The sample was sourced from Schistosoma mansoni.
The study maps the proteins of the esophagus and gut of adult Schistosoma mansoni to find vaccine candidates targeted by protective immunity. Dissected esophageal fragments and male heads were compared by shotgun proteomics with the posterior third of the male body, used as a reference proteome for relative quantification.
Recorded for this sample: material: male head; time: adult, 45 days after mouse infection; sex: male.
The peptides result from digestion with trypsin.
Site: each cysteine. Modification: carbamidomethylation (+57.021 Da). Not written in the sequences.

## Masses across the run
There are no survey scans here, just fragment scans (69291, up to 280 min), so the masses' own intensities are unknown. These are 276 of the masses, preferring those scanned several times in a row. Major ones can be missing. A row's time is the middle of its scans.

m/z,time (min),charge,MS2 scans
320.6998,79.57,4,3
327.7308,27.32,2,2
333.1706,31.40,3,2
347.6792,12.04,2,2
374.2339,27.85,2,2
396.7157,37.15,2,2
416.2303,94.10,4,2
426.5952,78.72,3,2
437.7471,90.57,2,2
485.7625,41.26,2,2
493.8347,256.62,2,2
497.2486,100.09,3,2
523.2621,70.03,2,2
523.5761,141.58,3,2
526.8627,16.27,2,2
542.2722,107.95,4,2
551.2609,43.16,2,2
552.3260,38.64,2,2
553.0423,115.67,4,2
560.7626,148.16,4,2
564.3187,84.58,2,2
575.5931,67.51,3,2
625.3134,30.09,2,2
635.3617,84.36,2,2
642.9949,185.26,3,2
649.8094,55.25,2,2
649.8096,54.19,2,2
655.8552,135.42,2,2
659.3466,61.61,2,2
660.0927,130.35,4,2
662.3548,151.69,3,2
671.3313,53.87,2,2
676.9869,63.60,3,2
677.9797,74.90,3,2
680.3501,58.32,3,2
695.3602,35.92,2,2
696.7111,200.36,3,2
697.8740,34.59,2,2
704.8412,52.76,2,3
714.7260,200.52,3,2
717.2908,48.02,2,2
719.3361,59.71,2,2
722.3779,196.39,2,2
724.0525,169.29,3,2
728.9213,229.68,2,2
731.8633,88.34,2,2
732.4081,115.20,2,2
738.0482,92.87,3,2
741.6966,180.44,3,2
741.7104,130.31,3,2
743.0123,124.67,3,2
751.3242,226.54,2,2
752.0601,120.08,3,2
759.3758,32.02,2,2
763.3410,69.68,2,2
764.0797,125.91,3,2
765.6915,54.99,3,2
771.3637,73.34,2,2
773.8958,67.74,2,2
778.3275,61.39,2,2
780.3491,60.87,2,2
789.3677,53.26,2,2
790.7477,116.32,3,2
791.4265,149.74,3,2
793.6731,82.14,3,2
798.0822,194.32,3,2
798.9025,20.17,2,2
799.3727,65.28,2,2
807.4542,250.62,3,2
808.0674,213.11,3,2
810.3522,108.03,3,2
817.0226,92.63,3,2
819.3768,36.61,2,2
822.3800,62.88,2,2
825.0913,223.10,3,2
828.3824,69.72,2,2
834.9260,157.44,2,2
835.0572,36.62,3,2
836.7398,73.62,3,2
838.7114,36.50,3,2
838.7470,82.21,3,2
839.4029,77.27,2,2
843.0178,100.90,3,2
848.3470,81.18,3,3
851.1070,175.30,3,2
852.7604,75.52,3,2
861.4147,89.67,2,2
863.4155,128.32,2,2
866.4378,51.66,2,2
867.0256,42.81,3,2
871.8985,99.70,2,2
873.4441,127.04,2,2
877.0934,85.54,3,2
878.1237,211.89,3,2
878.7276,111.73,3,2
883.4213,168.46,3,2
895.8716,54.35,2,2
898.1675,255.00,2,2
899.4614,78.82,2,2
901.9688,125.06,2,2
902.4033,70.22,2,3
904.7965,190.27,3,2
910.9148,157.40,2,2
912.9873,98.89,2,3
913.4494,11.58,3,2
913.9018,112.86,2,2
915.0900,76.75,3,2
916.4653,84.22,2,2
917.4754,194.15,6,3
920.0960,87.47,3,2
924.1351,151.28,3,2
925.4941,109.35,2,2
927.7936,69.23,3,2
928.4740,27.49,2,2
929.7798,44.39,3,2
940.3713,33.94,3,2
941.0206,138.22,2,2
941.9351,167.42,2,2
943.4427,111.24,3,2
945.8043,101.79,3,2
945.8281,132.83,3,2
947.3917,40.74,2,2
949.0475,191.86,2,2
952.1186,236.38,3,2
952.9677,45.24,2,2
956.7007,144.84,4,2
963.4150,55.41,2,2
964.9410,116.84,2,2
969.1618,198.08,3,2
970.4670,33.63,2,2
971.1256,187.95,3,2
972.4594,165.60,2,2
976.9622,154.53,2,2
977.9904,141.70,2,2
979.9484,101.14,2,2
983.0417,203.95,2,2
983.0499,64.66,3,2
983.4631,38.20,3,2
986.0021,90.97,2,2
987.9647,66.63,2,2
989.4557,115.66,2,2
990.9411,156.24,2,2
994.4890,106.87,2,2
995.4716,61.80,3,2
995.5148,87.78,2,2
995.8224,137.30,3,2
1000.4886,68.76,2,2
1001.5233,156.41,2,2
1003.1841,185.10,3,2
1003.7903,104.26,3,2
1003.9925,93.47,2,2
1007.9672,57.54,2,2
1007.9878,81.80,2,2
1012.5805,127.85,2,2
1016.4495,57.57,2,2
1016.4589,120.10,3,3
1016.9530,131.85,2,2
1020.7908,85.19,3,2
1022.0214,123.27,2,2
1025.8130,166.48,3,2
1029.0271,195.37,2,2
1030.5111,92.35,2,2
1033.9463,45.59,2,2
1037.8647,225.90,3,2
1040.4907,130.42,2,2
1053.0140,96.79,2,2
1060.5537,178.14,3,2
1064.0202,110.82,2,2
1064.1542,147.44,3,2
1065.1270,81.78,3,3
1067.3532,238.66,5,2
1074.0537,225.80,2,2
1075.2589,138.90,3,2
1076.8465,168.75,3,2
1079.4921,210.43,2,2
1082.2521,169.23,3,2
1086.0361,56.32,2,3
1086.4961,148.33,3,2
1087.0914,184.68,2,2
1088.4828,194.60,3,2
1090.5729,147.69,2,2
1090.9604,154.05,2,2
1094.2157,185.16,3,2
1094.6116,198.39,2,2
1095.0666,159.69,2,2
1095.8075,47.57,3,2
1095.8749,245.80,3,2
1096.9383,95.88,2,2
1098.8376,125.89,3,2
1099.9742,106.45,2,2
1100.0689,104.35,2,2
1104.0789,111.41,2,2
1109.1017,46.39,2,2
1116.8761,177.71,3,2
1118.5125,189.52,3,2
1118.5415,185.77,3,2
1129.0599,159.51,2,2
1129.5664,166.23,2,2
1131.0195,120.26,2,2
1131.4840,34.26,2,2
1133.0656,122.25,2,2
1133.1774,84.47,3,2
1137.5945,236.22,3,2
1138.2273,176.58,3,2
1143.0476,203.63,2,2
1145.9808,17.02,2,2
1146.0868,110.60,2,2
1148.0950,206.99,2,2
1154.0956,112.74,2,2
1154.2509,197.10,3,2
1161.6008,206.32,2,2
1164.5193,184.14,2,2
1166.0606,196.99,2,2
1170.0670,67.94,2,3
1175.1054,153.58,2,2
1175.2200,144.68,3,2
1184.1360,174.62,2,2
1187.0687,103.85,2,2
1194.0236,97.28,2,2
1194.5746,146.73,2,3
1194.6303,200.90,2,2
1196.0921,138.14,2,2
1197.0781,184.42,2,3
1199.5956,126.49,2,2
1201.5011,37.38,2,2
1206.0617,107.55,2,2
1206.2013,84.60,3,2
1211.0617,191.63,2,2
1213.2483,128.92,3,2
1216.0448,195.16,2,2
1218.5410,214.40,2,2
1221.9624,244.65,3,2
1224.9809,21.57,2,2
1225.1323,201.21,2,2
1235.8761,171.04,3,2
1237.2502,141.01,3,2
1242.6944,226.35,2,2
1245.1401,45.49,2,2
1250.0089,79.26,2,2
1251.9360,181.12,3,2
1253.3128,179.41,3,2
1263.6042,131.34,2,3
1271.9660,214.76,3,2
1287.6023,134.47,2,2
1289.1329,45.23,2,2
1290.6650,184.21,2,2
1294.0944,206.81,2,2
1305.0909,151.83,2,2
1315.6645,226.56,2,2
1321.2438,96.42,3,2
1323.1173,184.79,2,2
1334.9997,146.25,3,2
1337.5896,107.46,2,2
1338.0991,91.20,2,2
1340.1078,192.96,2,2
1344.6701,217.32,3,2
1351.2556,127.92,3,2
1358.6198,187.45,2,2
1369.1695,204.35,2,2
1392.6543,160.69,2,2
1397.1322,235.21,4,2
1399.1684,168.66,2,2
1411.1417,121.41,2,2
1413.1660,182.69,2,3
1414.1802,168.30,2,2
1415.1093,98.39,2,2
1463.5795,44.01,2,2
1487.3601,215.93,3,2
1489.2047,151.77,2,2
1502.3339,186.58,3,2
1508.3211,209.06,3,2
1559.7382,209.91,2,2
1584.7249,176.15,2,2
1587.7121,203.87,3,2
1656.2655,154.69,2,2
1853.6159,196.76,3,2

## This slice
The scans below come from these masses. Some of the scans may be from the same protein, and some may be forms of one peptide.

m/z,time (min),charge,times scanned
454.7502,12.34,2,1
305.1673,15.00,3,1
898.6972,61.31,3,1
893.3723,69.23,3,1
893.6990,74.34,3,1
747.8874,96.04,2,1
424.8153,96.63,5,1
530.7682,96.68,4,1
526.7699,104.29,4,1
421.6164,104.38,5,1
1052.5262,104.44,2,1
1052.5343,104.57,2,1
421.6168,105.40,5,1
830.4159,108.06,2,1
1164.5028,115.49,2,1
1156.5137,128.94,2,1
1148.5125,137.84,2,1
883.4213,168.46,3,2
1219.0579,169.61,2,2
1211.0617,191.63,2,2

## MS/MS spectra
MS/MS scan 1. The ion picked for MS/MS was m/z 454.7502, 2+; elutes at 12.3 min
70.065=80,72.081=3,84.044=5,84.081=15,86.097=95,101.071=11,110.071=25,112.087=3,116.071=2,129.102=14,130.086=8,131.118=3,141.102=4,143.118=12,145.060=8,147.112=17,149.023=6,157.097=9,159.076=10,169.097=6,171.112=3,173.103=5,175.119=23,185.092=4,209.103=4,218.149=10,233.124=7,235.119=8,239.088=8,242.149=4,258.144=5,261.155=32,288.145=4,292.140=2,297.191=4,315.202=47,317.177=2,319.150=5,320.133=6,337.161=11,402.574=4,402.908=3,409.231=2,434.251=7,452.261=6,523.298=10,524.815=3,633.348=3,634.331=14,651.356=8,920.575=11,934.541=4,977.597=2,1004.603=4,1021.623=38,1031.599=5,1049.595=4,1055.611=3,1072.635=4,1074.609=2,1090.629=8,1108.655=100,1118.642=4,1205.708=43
Interpreted peaks:
70.065 → imm. P
84.044 → imm. Q-NH3
84.081 → imm. K-NH3
86.097 → imm. L/I
101.071 → imm. Q
110.071 → imm. H
129.102 → y(1)-H2O
130.086 → y(1)-NH3
141.102 → int(PA-CO)
143.118 → int(GL-CO)
145.060 → b(2)
147.112 → y(1)
169.097 → int(PA)
171.112 → int(GL)
209.103 → int(AH)
218.149 → y(2)
235.119 → int(HP)
242.149 → int(LQ)
258.144 → b(3)
297.191 → y(3)-H2O
315.202 → y(3)
337.161 → int(QAH)
434.251 → y(4)-H2O
452.261 → y(4)
523.298 → y(5)
634.331 → y(6)-NH3
651.356 → y(6)
Candidates, best first:
1. SGLQAHPAK	0.99
Source protein: Cytochrome C1, putative (G4LZ24)

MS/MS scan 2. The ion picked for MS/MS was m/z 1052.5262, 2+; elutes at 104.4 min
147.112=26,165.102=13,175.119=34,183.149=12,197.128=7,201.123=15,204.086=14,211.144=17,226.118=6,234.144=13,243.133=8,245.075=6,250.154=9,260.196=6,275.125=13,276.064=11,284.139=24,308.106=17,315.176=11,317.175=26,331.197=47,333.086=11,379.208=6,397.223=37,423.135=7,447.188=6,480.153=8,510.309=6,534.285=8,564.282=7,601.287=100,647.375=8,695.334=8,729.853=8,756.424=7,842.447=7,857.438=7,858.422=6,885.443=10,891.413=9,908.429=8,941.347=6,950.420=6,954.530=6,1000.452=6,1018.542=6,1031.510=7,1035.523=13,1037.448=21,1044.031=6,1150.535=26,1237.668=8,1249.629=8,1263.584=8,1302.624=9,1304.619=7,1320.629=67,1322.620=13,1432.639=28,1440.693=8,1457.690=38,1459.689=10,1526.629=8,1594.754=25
Interpreted peaks:
175.119 → y(1)
183.149 → a(2)
201.123 → int(LS)
211.144 → b(2)
275.125 → int(HH)
284.139 → int(PW)
379.208 → b(3)-H2O
397.223 → b(3)
510.309 → b(4)
534.285 → int(PWIH)
601.287 → y(5)
950.420 → y(8)
954.530 → b(8)
1037.448 → y(9)
1150.535 → y(10)
1302.624 → y(12)-H2O
1320.629 → y(12)
1457.690 → y(13)
1594.754 → y(14)
Candidates, best first:
1. LPWIHHGILSAYDHASMR	0.99
Source protein: Cytochrome C1, putative (G4LZ24)

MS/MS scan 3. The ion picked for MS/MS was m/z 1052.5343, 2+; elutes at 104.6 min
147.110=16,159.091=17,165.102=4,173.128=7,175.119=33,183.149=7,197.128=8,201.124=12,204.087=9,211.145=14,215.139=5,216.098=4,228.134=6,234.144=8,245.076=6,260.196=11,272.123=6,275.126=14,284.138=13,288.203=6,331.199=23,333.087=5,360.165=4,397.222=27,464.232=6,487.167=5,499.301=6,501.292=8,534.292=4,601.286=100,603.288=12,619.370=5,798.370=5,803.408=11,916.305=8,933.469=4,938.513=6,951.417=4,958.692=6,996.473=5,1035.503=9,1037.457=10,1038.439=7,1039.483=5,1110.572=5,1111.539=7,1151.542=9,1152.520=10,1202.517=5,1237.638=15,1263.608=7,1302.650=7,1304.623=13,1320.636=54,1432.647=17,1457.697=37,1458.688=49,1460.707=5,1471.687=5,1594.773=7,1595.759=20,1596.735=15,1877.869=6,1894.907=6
The same precursor as scan 2 and at about the same time. Recurring here: that scan's b(2), b(3), y(1), y(5), y(9), y(12), y(13) and y(14).
Interpreted peaks:
159.091 → imm. W
173.128 → int(LS-CO)
175.119 → y(1)
183.149 → a(2)
201.124 → int(LS)
211.145 → b(2)
275.126 → int(HH)
284.138 → int(PW)
397.222 → b(3)
464.232 → y(4)
601.286 → y(5)
1037.457 → y(9)
1263.608 → y(11)
1302.650 → y(12)-H2O
1320.636 → y(12)
1457.697 → y(13)
1458.688 → y(13) M+1
1594.773 → y(14)
Candidates, best first:
1. LPWIHHGILSAYDHASMR	0.99
Source protein: Cytochrome C1, putative (G4LZ24)

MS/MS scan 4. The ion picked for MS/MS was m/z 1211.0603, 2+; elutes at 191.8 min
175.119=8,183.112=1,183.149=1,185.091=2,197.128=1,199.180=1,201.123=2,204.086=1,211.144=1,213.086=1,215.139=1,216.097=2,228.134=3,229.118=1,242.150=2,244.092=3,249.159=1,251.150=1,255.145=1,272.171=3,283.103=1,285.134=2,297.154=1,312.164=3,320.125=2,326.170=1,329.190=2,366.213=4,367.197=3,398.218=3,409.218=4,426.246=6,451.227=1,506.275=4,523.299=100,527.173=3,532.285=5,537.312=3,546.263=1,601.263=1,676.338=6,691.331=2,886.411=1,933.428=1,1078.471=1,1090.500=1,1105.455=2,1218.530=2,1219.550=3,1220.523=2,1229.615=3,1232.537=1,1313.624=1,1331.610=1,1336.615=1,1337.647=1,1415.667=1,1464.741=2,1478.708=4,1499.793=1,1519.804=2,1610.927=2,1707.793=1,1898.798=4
Interpreted peaks:
175.119 → y(1)
185.091 → int(DP-CO)
197.128 → int(LT-H2O)
213.086 → int(DP)
215.139 → int(LT)
216.097 → int(NE-CO)
244.092 → int(NE)
251.150 → int(HL)
283.103 → b(3)-H2O
285.134 → int(FH)
312.164 → y(3)-NH3
329.190 → y(3)
398.218 → int(IFH)
409.218 → y(4)-NH3
426.246 → y(4)
506.275 → y(5)-NH3
523.299 → y(5)
527.173 → b(5)-H2O
601.263 → b(10)-NH3(2+)
1090.500 → y(10)
1105.455 → b(9)
1218.530 → b(10)
1313.624 → b(11)-H2O
1331.610 → b(11)
1415.667 → b(12)-NH3
1898.798 → b(16)
Candidates, best first:
1. EGNEDYIFHLLTGYMDPPPGR	0.90
Source protein: Cytochrome C1, putative (G4LZ24)

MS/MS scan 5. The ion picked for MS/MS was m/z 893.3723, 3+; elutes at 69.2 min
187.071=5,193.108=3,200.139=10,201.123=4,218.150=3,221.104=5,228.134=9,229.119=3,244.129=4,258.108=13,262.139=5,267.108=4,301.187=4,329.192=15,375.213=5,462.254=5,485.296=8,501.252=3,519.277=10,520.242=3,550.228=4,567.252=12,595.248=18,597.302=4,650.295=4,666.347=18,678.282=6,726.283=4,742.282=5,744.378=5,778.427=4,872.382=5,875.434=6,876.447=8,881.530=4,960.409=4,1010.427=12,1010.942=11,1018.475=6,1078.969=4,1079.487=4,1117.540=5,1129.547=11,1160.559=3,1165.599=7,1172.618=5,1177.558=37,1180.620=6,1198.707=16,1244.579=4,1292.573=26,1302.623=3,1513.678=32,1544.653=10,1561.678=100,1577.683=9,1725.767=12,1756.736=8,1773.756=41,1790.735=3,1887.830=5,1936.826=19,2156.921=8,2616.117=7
Interpreted peaks:
187.071 → b(2)
258.108 → b(3)
267.108 → int(EH)
329.192 → y(3)
485.296 → y(4)
567.252 → a(6)
595.248 → b(6)
597.302 → y(5)-NH3
678.282 → b(7)-CH4SO
742.282 → b(7)
744.378 → y(6)-NH3
960.409 → y(17)-NH3(2+)
1177.558 → y(10)
1292.573 → y(11)
1544.653 → y(14)-NH3
1561.678 → y(14)
1756.736 → y(16)-NH3
1773.756 → y(16)
1936.826 → y(17)
2156.921 → y(19)-CH4SO
Candidates, best first:
1. ADAAEHM(ox)YPDGPDDNGNMFERPGR	0.90
Source protein: Cytochrome C1, putative (G4LZ24)

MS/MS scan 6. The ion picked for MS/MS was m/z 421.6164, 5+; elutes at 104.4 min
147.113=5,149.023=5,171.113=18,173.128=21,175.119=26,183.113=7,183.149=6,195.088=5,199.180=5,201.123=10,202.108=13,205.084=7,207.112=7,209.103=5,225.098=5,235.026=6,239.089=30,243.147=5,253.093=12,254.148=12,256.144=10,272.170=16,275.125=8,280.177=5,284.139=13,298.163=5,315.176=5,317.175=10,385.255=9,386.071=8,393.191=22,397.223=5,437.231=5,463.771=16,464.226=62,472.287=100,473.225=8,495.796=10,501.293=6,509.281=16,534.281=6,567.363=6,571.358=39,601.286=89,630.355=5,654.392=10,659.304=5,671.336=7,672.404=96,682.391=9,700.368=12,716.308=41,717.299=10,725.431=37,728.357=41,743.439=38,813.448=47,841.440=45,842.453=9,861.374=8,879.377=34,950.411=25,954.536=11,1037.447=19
The same neutral mass as scan 2, in a different charge state and at about the same time. Recurring here: scan 2's b(3), b(8), y(1), y(5), y(8) and y(9).
Interpreted peaks:
175.119 → y(1)
183.149 → a(2)
315.176 → b(5)-H2O(2+)
393.191 → y(3)
397.223 → b(3)
437.231 → int(WIH)
464.226 → y(4)
534.281 → int(PWIH)
601.286 → y(5)
671.336 → int(PWIHH)
716.308 → y(6)
728.357 → int(PWIHHG)
813.448 → a(7)
841.440 → b(7)
861.374 → y(7)-H2O
879.377 → y(7)
950.411 → y(8)
954.536 → b(8)
1037.447 → y(9)
Candidates, best first:
1. LPWIHHGILSAYDHASMR	0.99
Source protein: Cytochrome C1, putative (G4LZ24)
Probable second peptide in the scan: VATVSLPR [z=2] - b(2) 171.113, y(2) 272.170, y(3) 385.255, y(4) 472.287, y(5) 571.358, y(6) 672.404, y(7) 743.439

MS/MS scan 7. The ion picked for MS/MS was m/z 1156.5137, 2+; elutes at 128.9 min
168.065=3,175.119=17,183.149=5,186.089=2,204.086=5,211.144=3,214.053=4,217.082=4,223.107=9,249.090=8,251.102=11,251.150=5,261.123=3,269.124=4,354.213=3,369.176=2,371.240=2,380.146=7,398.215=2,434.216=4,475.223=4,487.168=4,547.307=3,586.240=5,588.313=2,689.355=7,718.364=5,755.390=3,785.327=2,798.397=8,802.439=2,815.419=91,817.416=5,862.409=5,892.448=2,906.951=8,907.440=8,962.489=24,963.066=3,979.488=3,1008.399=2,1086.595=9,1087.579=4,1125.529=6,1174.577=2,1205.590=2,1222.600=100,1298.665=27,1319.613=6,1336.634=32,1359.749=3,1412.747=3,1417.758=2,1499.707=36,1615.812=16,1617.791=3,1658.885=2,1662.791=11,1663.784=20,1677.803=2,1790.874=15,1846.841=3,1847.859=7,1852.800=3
Interpreted peaks:
175.119 → y(1)
186.089 → int(GQ)
217.082 → int(SE)
249.090 → b(2)
261.123 → int(PY)
269.124 → int(PGGG)
434.216 → y(4)
547.307 → y(5)
718.364 → y(8)
798.397 → y(9)-NH3
815.419 → y(9)
962.489 → y(10)
1222.600 → y(12)
1319.613 → y(13)-NH3
1336.634 → y(13)
1499.707 → y(14)
1847.859 → y(17)
Candidates, best first:
1. TM(ox)SEGQYYNPYFPGGGIGMAR	0.99
Source protein: Cytochrome C1, putative (G4LZ24)

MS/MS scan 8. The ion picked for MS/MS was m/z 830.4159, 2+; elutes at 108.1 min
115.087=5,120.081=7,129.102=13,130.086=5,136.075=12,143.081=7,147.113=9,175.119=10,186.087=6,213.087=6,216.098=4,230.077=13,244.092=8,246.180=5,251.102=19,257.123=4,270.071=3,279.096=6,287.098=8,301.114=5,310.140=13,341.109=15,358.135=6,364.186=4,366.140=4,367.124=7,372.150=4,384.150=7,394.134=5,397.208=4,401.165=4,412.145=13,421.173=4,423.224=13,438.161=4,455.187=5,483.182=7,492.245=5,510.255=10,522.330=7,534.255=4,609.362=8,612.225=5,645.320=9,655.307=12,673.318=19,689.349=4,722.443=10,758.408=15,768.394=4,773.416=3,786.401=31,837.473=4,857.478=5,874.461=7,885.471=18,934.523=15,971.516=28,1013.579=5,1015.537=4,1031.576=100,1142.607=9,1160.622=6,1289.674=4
Interpreted peaks:
115.087 → a(2)
129.102 → y(1)-H2O
130.086 → y(1)-NH3
136.075 → imm. Y
143.081 → b(2)
147.113 → y(1)
244.092 → int(N(deam)GA)
246.180 → y(2)
257.123 → b(3)
287.098 → int(NN(deam)G)
301.114 → int(ANN(deam))
310.140 → int(PPD)
358.135 → int(ANN(deam)G)
364.186 → int(LSY)
372.150 → b(4)
412.145 → b(5)-NH3
423.224 → int(PPDL)
483.182 → b(6)-NH3
510.255 → int(PPDLS)
522.330 → y(4)
609.362 → y(5)
612.225 → b(7)-NH3
673.318 → int(PPDLSY)
689.349 → int(PDLSYI)
722.443 → y(6)
837.473 → y(7)
934.523 → y(8)
1013.579 → y(9)-H2O
1031.576 → y(9)
1142.607 → y(10)-H2O
1160.622 → y(10)
Candidates, best first:
1. AANN(deam)GAEPPDLSYIVK	0.85
2. AAN(deam)NGAEPPDLSYIVK	0.10
The site of the modification is ambiguous.
Source protein: Cytochrome C1, putative (G4LZ24)

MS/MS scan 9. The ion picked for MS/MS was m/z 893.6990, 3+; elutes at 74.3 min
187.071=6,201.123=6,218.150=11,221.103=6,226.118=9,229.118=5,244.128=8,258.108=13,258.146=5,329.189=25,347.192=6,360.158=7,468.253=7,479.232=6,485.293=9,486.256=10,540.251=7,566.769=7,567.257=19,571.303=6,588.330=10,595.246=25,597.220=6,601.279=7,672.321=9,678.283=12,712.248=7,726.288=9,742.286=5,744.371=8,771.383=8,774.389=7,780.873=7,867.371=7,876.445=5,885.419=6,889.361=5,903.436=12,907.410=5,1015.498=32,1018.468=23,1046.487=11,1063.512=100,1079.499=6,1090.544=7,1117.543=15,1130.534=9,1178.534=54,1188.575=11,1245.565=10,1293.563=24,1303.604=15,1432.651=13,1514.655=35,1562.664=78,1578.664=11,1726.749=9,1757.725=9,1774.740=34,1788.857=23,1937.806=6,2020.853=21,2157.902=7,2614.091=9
Against scan 5, the neutral mass is about 0.98 Da heavier. Recurring here: scan 5's b(2), b(3), b(6), b(7) and y(4). Moved by the same mass: scan 5's y(10) to 1178.534, y(11) to 1293.563, y(14) to 1562.664, y(16) to 1774.740, y(17) to 1937.806.
Interpreted peaks:
187.071 → b(2)
258.108 → b(3)
485.293 → y(4)
595.246 → b(6)
678.283 → b(7)-CH4SO
742.286 → b(7)
744.371 → y(6)-NH3
1046.487 → y(9)-NH3
1063.512 → y(9)
1178.534 → y(10)
1293.563 → y(11)
1562.664 → y(14)
1757.725 → y(16)-NH3
1774.740 → y(16)
1937.806 → y(17)
2020.853 → y(18)-CH4SO
2157.902 → y(19)-CH4SO
Candidates, best first:
1. ADAAEHM(ox)YPDGPDDN(deam)GNMFERPGR	0.90
Source protein: Cytochrome C1, putative (G4LZ24)

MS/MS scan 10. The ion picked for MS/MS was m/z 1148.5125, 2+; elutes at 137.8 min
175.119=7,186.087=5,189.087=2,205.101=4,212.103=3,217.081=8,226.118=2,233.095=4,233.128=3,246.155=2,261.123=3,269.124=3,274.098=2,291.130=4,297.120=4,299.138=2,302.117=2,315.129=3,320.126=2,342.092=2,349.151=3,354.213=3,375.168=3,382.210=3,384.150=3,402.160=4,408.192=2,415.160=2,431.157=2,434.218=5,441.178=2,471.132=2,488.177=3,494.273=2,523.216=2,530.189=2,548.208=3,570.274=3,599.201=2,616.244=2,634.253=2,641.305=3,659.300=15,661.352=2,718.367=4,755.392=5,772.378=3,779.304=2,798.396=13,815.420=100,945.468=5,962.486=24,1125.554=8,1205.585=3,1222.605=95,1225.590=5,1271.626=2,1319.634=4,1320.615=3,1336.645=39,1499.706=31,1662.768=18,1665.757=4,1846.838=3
Against scan 7, this peptide measures about 16.00 Da lighter. The peaks in common include scan 7's y(1), y(4), y(8), y(9), y(10), y(12), y(13) and y(14).
Interpreted peaks:
175.119 → y(1)
186.087 → int(GQ)
189.087 → int(SE-CO)
205.101 → a(2)
212.103 → int(NP)
217.081 → int(SE)
233.095 → b(2)
233.128 → int(PY-CO)
246.155 → y(2)
261.123 → int(PY)
269.124 → int(PGGG)
297.120 → int(EGQ-H2O)
302.117 → b(3)-H2O
315.129 → int(EGQ)
320.126 → b(3)
349.151 → int(GQY)
375.168 → int(YNP)
382.210 → int(PGGGI)
402.160 → int(SEGQ)
408.192 → int(PYF)
431.157 → b(4)-H2O
434.218 → y(4)
441.178 → int(YYN)
488.177 → b(5)-H2O
616.244 → b(6)-H2O
634.253 → b(6)
661.352 → y(7)
718.367 → y(8)
779.304 → b(7)-H2O
798.396 → y(9)-NH3
815.420 → y(9)
945.468 → y(10)-NH3
962.486 → y(10)
1125.554 → y(11)
1205.585 → y(12)-NH3
1222.605 → y(12)
1319.634 → y(13)-NH3
1336.645 → y(13)
1499.706 → y(14)
1662.768 → y(15)
Candidates, best first:
1. TMSEGQYYNPYFPGGGIGMAR	0.99
Source protein: Cytochrome C1, putative (G4LZ24)

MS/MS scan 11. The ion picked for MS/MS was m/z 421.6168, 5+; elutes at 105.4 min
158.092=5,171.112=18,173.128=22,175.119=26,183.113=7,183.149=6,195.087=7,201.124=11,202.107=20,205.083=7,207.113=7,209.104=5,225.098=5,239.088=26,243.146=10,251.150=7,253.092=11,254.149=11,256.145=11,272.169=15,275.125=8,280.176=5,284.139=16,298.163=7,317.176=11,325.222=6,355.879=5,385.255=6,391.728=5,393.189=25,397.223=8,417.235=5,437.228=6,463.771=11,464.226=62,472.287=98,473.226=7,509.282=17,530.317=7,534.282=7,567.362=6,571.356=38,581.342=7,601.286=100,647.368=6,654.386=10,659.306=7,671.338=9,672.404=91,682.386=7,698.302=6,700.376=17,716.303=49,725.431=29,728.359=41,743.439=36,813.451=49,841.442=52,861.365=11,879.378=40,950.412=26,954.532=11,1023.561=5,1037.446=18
Same precursor as scan 6. The peaks in common include scan 6's y(1), y(3), y(4), y(5), y(6), y(7), y(8) and y(9).
Interpreted peaks:
158.092 → y(1)-NH3
175.119 → y(1)
183.149 → a(2)
393.189 → y(3)
397.223 → b(3)
437.228 → int(WIH)
464.226 → y(4)
534.282 → int(PWIH)
601.286 → y(5)
647.368 → b(5)
671.338 → int(PWIHH)
698.302 → y(6)-H2O
716.303 → y(6)
728.359 → int(PWIHHG)
813.451 → a(7)
841.442 → b(7)
861.365 → y(7)-H2O
879.378 → y(7)
950.412 → y(8)
954.532 → b(8)
1037.446 → y(9)
Candidates, best first:
1. LPWIHHGILSAYDHASMR	0.99
Source protein: Cytochrome C1, putative (G4LZ24)

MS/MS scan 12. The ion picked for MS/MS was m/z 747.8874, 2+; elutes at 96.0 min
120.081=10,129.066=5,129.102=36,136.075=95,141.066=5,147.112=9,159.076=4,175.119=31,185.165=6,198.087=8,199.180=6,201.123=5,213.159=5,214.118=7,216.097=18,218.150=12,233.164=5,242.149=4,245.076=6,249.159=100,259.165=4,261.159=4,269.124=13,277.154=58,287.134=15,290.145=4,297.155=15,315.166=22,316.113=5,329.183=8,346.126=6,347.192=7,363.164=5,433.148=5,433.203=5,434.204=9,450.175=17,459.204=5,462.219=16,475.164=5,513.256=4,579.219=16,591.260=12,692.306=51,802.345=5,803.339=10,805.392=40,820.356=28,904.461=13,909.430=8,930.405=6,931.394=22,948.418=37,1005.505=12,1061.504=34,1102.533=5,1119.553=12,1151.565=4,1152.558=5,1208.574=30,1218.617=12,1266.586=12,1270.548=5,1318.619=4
Interpreted peaks:
129.102 → y(1)-H2O
136.075 → imm. Y
147.112 → y(1)
185.165 → int(LV-CO)
198.087 → int(NT-H2O)
201.123 → y(2)-NH3
213.159 → int(LV)
214.118 → int(VN)
216.097 → int(NT)
218.150 → y(2)
245.076 → int(ED)
249.159 → a(2)
277.154 → b(2)
297.155 → int(VNT-H2O)
315.166 → int(VNT)
316.113 → int(DEA)
329.183 → y(3)-H2O
346.126 → int(TED)
347.192 → y(3)
459.204 → int(LTED)
462.219 → y(4)
475.164 → int(TEDE)
591.260 → y(5)
692.306 → y(6)
805.392 → y(7)
904.461 → y(8)
1005.505 → y(9)
1102.533 → y(10)-NH3
1119.553 → y(10)
1218.617 → y(11)
Candidates, best first:
1. YLVNTVLTEDEAK	0.99
Source protein: Cytochrome C1, putative (G4LZ24)
Probable second peptide in the scan: ASQFLQQLECDR [z=2] - b(2) 159.076, y(1) 175.119, b(3) 287.134, y(2) 290.145, b(4) 434.204, y(3) 450.175, y(4) 579.219, y(6) 820.356, y(7) 948.418, y(8) 1061.504, y(9) 1208.574

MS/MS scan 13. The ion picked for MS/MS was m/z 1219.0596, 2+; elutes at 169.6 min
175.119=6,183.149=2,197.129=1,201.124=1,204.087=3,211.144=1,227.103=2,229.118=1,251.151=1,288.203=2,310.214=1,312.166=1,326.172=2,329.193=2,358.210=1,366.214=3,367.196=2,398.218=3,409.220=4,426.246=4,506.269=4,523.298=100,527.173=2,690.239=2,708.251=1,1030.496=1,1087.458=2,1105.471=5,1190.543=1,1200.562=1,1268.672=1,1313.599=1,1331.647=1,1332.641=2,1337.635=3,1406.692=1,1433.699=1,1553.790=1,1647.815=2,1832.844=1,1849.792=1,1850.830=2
Against scan 4, this peptide measures about 16.00 Da heavier. Recurring here: scan 4's b(9), y(1), y(3), y(4) and y(5).
Interpreted peaks:
175.119 → y(1)
251.151 → int(HL)
312.166 → y(3)-NH3
329.193 → y(3)
398.218 → int(IFH)
409.220 → y(4)-NH3
426.246 → y(4)
506.269 → y(5)-NH3
523.298 → y(5)
527.173 → b(5)-H2O
690.239 → b(6)-H2O
708.251 → b(6)
1087.458 → b(9)-H2O
1105.471 → b(9)
1268.672 → y(12)-CH4SO
1313.599 → b(11)-H2O
1331.647 → b(11)
1332.641 → y(12)
1850.830 → b(16)-CH4SO
Candidates, best first:
1. EGNEDYIFHLLTGYM(ox)DPPPGR	0.90
Source protein: Cytochrome C1, putative (G4LZ24)

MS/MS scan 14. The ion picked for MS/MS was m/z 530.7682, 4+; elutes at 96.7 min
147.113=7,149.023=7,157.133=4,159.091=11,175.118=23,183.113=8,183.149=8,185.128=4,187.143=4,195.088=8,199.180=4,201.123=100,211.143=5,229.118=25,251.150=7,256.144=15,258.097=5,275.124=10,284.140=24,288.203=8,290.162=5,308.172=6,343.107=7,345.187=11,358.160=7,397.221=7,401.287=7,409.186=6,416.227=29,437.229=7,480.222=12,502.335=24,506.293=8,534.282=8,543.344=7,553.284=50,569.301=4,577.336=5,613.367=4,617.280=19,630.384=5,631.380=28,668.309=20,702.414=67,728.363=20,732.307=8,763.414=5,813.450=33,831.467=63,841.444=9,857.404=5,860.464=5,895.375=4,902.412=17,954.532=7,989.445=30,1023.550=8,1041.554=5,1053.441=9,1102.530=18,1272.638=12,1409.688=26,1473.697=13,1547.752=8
Against scan 3, this peptide measures about 15.99 Da heavier. Shared peaks include that scan's b(2), b(3) and y(1). Moved by the same mass: that scan's y(4) to 480.222, y(5) to 617.280, y(9) to 1053.441, y(13) to 1473.697.
Interpreted peaks:
159.091 → imm. W
175.118 → y(1)
183.149 → a(2)
211.143 → b(2)
345.187 → y(3)-CH4SO
397.221 → b(3)
409.186 → y(3)
416.227 → y(4)-CH4SO
480.222 → y(4)
553.284 → y(5)-CH4SO
617.280 → y(5)
668.309 → y(6)-CH4SO
732.307 → y(6)
813.450 → a(7)
841.444 → b(7)
895.375 → y(7)
902.412 → y(8)-CH4SO
954.532 → b(8)
989.445 → y(9)-CH4SO
1053.441 → y(9)
1102.530 → y(10)-CH4SO
1272.638 → y(12)-CH4SO
1409.688 → y(13)-CH4SO
1473.697 → y(13)
Candidates, best first:
1. LPWIHHGILSAYDHASM(ox)R	0.99
Source protein: Cytochrome C1, putative (G4LZ24)

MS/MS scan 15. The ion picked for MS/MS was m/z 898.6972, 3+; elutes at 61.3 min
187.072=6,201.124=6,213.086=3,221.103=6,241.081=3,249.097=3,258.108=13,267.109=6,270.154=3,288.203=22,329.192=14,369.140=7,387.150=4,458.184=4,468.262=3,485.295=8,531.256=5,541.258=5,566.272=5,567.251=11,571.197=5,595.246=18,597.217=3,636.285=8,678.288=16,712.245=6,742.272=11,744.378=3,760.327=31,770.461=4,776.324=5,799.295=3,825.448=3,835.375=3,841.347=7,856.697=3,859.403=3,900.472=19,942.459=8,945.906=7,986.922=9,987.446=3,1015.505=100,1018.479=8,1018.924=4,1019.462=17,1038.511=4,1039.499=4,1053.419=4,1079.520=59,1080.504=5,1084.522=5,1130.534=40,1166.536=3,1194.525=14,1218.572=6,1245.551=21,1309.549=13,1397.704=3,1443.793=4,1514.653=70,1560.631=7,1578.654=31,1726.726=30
Against scan 5, this peptide measures about 15.97 Da heavier. The peaks in common include that scan's b(2), b(3), b(6), b(7), y(3) and y(4).
Interpreted peaks:
187.072 → b(2)
258.108 → b(3)
329.192 → y(3)
387.150 → int(DAAE)
458.184 → b(5)
468.262 → y(4)-NH3
485.295 → y(4)
531.256 → y(9)-H2O(2+)
567.251 → a(6)
595.246 → b(6)
597.217 → int(PDGPDD)
742.272 → b(7)
744.378 → y(6)-NH3
799.295 → b(15)-H2O(2+)
841.347 → b(8)-CH4SO
1015.505 → y(9)-CH4SO
1053.419 → b(10)-CH4SO
1079.520 → y(9)
1560.631 → y(14)-NH3
Candidates, best first:
1. ADAAEHM(ox)YPDGPDDNGNM(ox)FERPGR	0.90
Source protein: Cytochrome C1, putative (G4LZ24)

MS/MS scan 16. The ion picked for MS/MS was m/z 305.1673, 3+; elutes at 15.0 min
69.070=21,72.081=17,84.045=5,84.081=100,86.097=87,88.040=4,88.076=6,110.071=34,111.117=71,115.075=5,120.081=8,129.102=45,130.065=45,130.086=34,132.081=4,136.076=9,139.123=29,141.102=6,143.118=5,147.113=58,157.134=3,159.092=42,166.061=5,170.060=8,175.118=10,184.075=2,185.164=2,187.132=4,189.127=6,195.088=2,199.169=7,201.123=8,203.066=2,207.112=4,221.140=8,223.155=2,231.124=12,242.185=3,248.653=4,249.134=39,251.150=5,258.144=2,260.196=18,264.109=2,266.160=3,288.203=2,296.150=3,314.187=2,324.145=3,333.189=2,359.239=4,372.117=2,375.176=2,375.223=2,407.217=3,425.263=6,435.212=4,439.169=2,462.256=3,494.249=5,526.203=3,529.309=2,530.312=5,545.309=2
Interpreted peaks:
84.081 → imm. K-NH3
86.097 → imm. L/I
88.040 → imm. D
110.071 → imm. H
129.102 → y(1)-H2O
130.086 → y(1)-NH3
147.113 → y(1)
159.092 → imm. W
242.185 → y(2)-H2O
249.134 → b(2)-NH3
260.196 → y(2)
266.160 → b(2)
375.223 → y(3)
435.212 → b(3)-NH3
462.256 → y(4)
526.203 → int(HWSD)
Candidates, best first:
1. KHWSDIK	0.99
Source protein: Cytochrome C1, putative (G4LZ24)

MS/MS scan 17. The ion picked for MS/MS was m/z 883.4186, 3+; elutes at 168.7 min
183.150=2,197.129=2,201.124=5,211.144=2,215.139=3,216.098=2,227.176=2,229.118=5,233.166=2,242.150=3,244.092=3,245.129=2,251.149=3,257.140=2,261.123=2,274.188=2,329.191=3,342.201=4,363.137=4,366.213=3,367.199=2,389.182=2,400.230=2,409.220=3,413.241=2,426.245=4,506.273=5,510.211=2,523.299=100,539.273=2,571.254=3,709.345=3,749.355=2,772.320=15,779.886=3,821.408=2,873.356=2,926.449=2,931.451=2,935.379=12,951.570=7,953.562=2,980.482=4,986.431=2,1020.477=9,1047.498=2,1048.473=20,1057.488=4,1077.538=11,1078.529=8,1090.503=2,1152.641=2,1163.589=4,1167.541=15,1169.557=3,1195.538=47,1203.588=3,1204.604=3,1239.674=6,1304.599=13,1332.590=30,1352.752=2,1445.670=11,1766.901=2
Compared with scan 4, the neutral mass is about 227.13 Da heavier. The peaks in common include that scan's y(3), y(4), y(5) and y(10). Shifted by that mass: that scan's b(9) to 1332.590 (b(11) here), b(10) to 1445.670 (b(12) here).
Interpreted peaks:
197.129 → int(LT-H2O)
215.139 → int(LT)
216.098 → int(NE-CO)
227.176 → int(LL)
244.092 → int(NE)
251.149 → int(HL)
329.191 → y(3)
409.220 → y(4)-NH3
426.245 → y(4)
506.273 → y(5)-NH3
523.299 → y(5)
772.320 → b(7)
779.886 → b(13)(2+)
821.408 → b(14)-H2O(2+)
931.451 → b(16)-H2O(2+)
935.379 → b(8)
1020.477 → a(9)
1048.473 → b(9)
1090.503 → y(10)
1167.541 → a(10)
1195.538 → b(10)
1203.588 → y(11)
1304.599 → a(11)
1332.590 → b(11)
1445.670 → b(12)
Candidates, best first:
1. AREGNEDYIFHLLTGYMDPPPGR	0.90
Source protein: Cytochrome C1, putative (G4LZ24)

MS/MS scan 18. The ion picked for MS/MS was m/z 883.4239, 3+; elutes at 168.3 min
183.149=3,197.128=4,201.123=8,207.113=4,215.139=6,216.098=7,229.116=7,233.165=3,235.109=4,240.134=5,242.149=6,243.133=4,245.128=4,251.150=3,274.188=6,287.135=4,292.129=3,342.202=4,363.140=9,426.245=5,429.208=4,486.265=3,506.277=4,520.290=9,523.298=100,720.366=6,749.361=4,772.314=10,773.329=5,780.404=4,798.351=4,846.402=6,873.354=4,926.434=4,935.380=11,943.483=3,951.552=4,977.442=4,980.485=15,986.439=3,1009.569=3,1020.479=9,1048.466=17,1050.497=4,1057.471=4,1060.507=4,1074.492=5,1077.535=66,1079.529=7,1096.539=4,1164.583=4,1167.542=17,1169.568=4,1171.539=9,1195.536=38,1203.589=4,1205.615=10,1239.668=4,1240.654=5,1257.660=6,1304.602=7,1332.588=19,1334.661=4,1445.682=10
The same precursor as scan 17 and at about the same time. Recurring here: scan 17's b(8), b(9), b(10), b(11), b(12), y(4), y(5) and y(11).
Interpreted peaks:
426.245 → y(4)
506.277 → y(5)-NH3
523.298 → y(5)
772.314 → b(7)
935.380 → b(8)
1020.479 → a(9)
1048.466 → b(9)
1167.542 → a(10)
1195.536 → b(10)
1203.589 → y(11)
1304.602 → a(11)
1332.588 → b(11)
1445.682 → b(12)
Candidates, best first:
1. AREGNEDYIFHLLTGYMDPPPGR	0.90
Source protein: Cytochrome C1, putative (G4LZ24)

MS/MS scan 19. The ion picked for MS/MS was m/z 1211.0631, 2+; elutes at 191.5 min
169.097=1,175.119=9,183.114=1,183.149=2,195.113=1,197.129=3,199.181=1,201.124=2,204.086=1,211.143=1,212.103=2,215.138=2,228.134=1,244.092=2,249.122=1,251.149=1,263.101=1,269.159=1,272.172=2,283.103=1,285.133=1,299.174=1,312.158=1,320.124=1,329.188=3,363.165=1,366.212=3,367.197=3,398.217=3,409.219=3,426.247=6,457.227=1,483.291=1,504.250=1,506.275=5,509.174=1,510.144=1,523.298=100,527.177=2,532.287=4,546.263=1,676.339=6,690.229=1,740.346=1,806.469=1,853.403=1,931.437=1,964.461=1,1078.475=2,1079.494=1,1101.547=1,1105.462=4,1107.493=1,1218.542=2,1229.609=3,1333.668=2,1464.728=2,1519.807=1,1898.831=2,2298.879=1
The same precursor as scan 4 and at about the same time. Recurring here: scan 4's b(9), b(10), b(16), y(1), y(4) and y(5).
Interpreted peaks:
175.119 → y(1)
195.113 → int(PP)
197.129 → int(LT-H2O)
215.138 → int(LT)
244.092 → int(NE)
251.149 → int(HL)
283.103 → b(3)-H2O
285.133 → int(FH)
398.217 → int(IFH)
409.219 → y(4)-NH3
426.247 → y(4)
506.275 → y(5)-NH3
523.298 → y(5)
527.177 → b(5)-H2O
1105.462 → b(9)
1218.542 → b(10)
1898.831 → b(16)
Candidates, best first:
1. EGNEDYIFHLLTGYMDPPPGR	0.90
Source protein: Cytochrome C1, putative (G4LZ24)

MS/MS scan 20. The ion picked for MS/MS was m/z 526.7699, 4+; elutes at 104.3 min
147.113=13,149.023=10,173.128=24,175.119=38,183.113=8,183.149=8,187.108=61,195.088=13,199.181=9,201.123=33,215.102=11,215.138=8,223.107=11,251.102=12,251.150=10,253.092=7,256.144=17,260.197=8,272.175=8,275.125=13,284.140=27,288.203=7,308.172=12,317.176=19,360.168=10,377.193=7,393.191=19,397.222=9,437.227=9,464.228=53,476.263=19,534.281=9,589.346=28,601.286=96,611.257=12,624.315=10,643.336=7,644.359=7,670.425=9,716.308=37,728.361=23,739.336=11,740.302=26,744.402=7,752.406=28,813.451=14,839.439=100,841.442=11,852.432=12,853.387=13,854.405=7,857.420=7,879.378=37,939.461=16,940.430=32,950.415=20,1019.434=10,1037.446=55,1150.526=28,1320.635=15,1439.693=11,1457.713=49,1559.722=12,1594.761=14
The same neutral mass as scan 11, in a different charge state. Recurring here: that scan's y(1), y(3), y(4), y(5), y(6), y(7), y(8) and y(9).
Interpreted peaks:
175.119 → y(1)
183.149 → a(2)
308.172 → int(HGI)
393.191 → y(3)
397.222 → b(3)
437.227 → int(WIH)
464.228 → y(4)
534.281 → int(PWIH)
601.286 → y(5)
716.308 → y(6)
728.361 → int(PWIHHG)
813.451 → a(7)
841.442 → b(7)
879.378 → y(7)
950.415 → y(8)
1019.434 → y(9)-H2O
1037.446 → y(9)
1150.526 → y(10)
1320.635 → y(12)
1439.693 → y(13)-H2O
1594.761 → y(14)
Candidates, best first:
1. LPWIHHGILSAYDHASMR	0.99
Source protein: Cytochrome C1, putative (G4LZ24)

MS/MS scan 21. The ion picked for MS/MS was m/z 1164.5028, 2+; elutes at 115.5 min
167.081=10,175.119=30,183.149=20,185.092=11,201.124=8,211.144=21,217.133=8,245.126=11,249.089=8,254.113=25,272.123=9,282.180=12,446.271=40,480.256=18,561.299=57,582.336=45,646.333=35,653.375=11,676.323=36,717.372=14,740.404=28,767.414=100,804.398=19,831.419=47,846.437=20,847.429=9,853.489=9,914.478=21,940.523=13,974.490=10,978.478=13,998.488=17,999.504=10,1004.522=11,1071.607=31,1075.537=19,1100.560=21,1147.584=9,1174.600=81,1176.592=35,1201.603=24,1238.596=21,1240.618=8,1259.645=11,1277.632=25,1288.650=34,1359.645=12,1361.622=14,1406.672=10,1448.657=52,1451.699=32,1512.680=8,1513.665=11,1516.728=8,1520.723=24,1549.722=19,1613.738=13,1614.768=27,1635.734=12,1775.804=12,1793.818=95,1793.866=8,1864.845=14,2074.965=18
Relative to scan 7, this peptide measures about 15.98 Da heavier. Shared peaks include that scan's b(2) and y(1). Shifted by that mass: scan 7's y(10) to 978.478, y(12) to 1238.596.
Interpreted peaks:
175.119 → y(1)
185.092 → b(2)-CH4SO
249.089 → b(2)
272.123 → b(3)-CH4SO
767.414 → y(9)-CH4SO
831.419 → y(9)
914.478 → y(10)-CH4SO
978.478 → y(10)
1174.600 → y(12)-CH4SO
1238.596 → y(12)
1451.699 → y(14)-CH4SO
1614.768 → y(15)-CH4SO
Candidates, best first:
1. TM(ox)SEGQYYNPYFPGGGIGM(ox)AR	0.90
Source protein: Cytochrome C1, putative (G4LZ24)

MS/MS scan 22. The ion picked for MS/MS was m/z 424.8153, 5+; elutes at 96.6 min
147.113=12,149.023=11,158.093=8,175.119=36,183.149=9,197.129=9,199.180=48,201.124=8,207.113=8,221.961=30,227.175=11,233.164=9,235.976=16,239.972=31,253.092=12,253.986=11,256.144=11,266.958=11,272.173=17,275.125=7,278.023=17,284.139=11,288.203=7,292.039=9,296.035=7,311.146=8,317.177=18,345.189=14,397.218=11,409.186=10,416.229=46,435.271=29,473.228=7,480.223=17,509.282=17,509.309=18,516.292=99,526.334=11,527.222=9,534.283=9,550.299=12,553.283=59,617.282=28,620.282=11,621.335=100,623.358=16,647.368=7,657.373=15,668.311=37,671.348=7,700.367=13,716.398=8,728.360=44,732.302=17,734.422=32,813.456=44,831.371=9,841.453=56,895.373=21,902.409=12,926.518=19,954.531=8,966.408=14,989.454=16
The same neutral mass as scan 14, at another charge and at about the same time. The peaks in common include scan 14's b(7), b(8), y(1), y(3), y(4), y(5) and y(7).
Interpreted peaks:
158.093 → y(1)-NH3
175.119 → y(1)
183.149 → a(2)
345.189 → y(3)-CH4SO
409.186 → y(3)
480.223 → y(4)
527.222 → y(9)(2+)
553.283 → y(5)-CH4SO
617.282 → y(5)
647.368 → b(5)
668.311 → y(6)-CH4SO
813.456 → a(7)
831.371 → y(7)-CH4SO
841.453 → b(7)
895.373 → y(7)
902.409 → y(8)-CH4SO
954.531 → b(8)
966.408 → y(8)
Candidates, best first:
1. LPWIHHGILSAYDHASM(ox)R	0.99
Source protein: Cytochrome C1, putative (G4LZ24)

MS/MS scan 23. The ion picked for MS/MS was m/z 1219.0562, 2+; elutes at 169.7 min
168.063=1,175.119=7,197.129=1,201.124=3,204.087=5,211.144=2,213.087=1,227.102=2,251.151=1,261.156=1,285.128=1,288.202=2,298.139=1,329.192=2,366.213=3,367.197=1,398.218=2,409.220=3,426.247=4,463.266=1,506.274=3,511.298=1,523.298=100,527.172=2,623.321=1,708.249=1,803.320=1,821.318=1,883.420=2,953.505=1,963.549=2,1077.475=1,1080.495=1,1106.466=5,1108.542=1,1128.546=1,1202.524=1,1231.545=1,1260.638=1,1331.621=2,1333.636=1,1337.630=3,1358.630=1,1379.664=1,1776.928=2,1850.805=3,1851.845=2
Same precursor as scan 13 and at about the same time. Shared peaks include that scan's b(6), b(11), y(1), y(3), y(4) and y(5).
Interpreted peaks:
175.119 → y(1)
213.087 → int(DP)
251.151 → int(HL)
329.192 → y(3)
398.218 → int(IFH)
409.220 → y(4)-NH3
426.247 → y(4)
506.274 → y(5)-NH3
511.298 → int(IFHL)
523.298 → y(5)
527.172 → b(5)-H2O
708.249 → b(6)
803.320 → b(7)-H2O
821.318 → b(7)
1331.621 → b(11)
Candidates, best first:
1. EGNEDYIFHLLTGYM(ox)DPPPGR	0.90
Source protein: Cytochrome C1, putative (G4LZ24)

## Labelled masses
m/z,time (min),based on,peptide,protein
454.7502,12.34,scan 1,SGLQAHPAK,"Cytochrome C1, putative (G4LZ24)"
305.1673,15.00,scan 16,KHWSDIK,"Cytochrome C1, putative (G4LZ24)"
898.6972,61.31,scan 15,ADAAEHM(ox)YPDGPDDNGNM(ox)FERPGR,"Cytochrome C1, putative (G4LZ24)"
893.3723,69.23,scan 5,ADAAEHM(ox)YPDGPDDNGNMFERPGR,"Cytochrome C1, putative (G4LZ24)"
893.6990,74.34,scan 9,ADAAEHM(ox)YPDGPDDN(deam)GNMFERPGR,"Cytochrome C1, putative (G4LZ24)"
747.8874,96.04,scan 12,YLVNTVLTEDEAK,"Cytochrome C1, putative (G4LZ24)"
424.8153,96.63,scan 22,LPWIHHGILSAYDHASM(ox)R,"Cytochrome C1, putative (G4LZ24)"
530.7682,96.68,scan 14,LPWIHHGILSAYDHASM(ox)R,"Cytochrome C1, putative (G4LZ24)"
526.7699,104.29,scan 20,LPWIHHGILSAYDHASMR,"Cytochrome C1, putative (G4LZ24)"
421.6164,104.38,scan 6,LPWIHHGILSAYDHASMR,"Cytochrome C1, putative (G4LZ24)"
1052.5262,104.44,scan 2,LPWIHHGILSAYDHASMR,"Cytochrome C1, putative (G4LZ24)"
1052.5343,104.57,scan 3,LPWIHHGILSAYDHASMR,"Cytochrome C1, putative (G4LZ24)"
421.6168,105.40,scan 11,LPWIHHGILSAYDHASMR,"Cytochrome C1, putative (G4LZ24)"
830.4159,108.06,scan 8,AANN(deam)GAEPPDLSYIVK (site uncertain),"Cytochrome C1, putative (G4LZ24)"
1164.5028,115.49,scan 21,TM(ox)SEGQYYNPYFPGGGIGM(ox)AR,"Cytochrome C1, putative (G4LZ24)"
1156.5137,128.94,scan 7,TM(ox)SEGQYYNPYFPGGGIGMAR,"Cytochrome C1, putative (G4LZ24)"
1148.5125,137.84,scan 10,TMSEGQYYNPYFPGGGIGMAR,"Cytochrome C1, putative (G4LZ24)"
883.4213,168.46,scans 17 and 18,AREGNEDYIFHLLTGYMDPPPGR,"Cytochrome C1, putative (G4LZ24)"
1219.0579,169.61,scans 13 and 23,EGNEDYIFHLLTGYM(ox)DPPPGR,"Cytochrome C1, putative (G4LZ24)"
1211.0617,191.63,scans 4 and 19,EGNEDYIFHLLTGYMDPPPGR,"Cytochrome C1, putative (G4LZ24)"

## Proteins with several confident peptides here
- Scans 1, 2, 3, 4, 5, 6, 7, 8, 9, 10, 11, 12, 13, 14, 15, 16, 17, 18, 19, 20, 21, 22 and 23: 9 peptides of Cytochrome C1, putative (G4LZ24). These scans cover residues 51-77, 100-136, 153-212 and 275-281 of its 296 residues.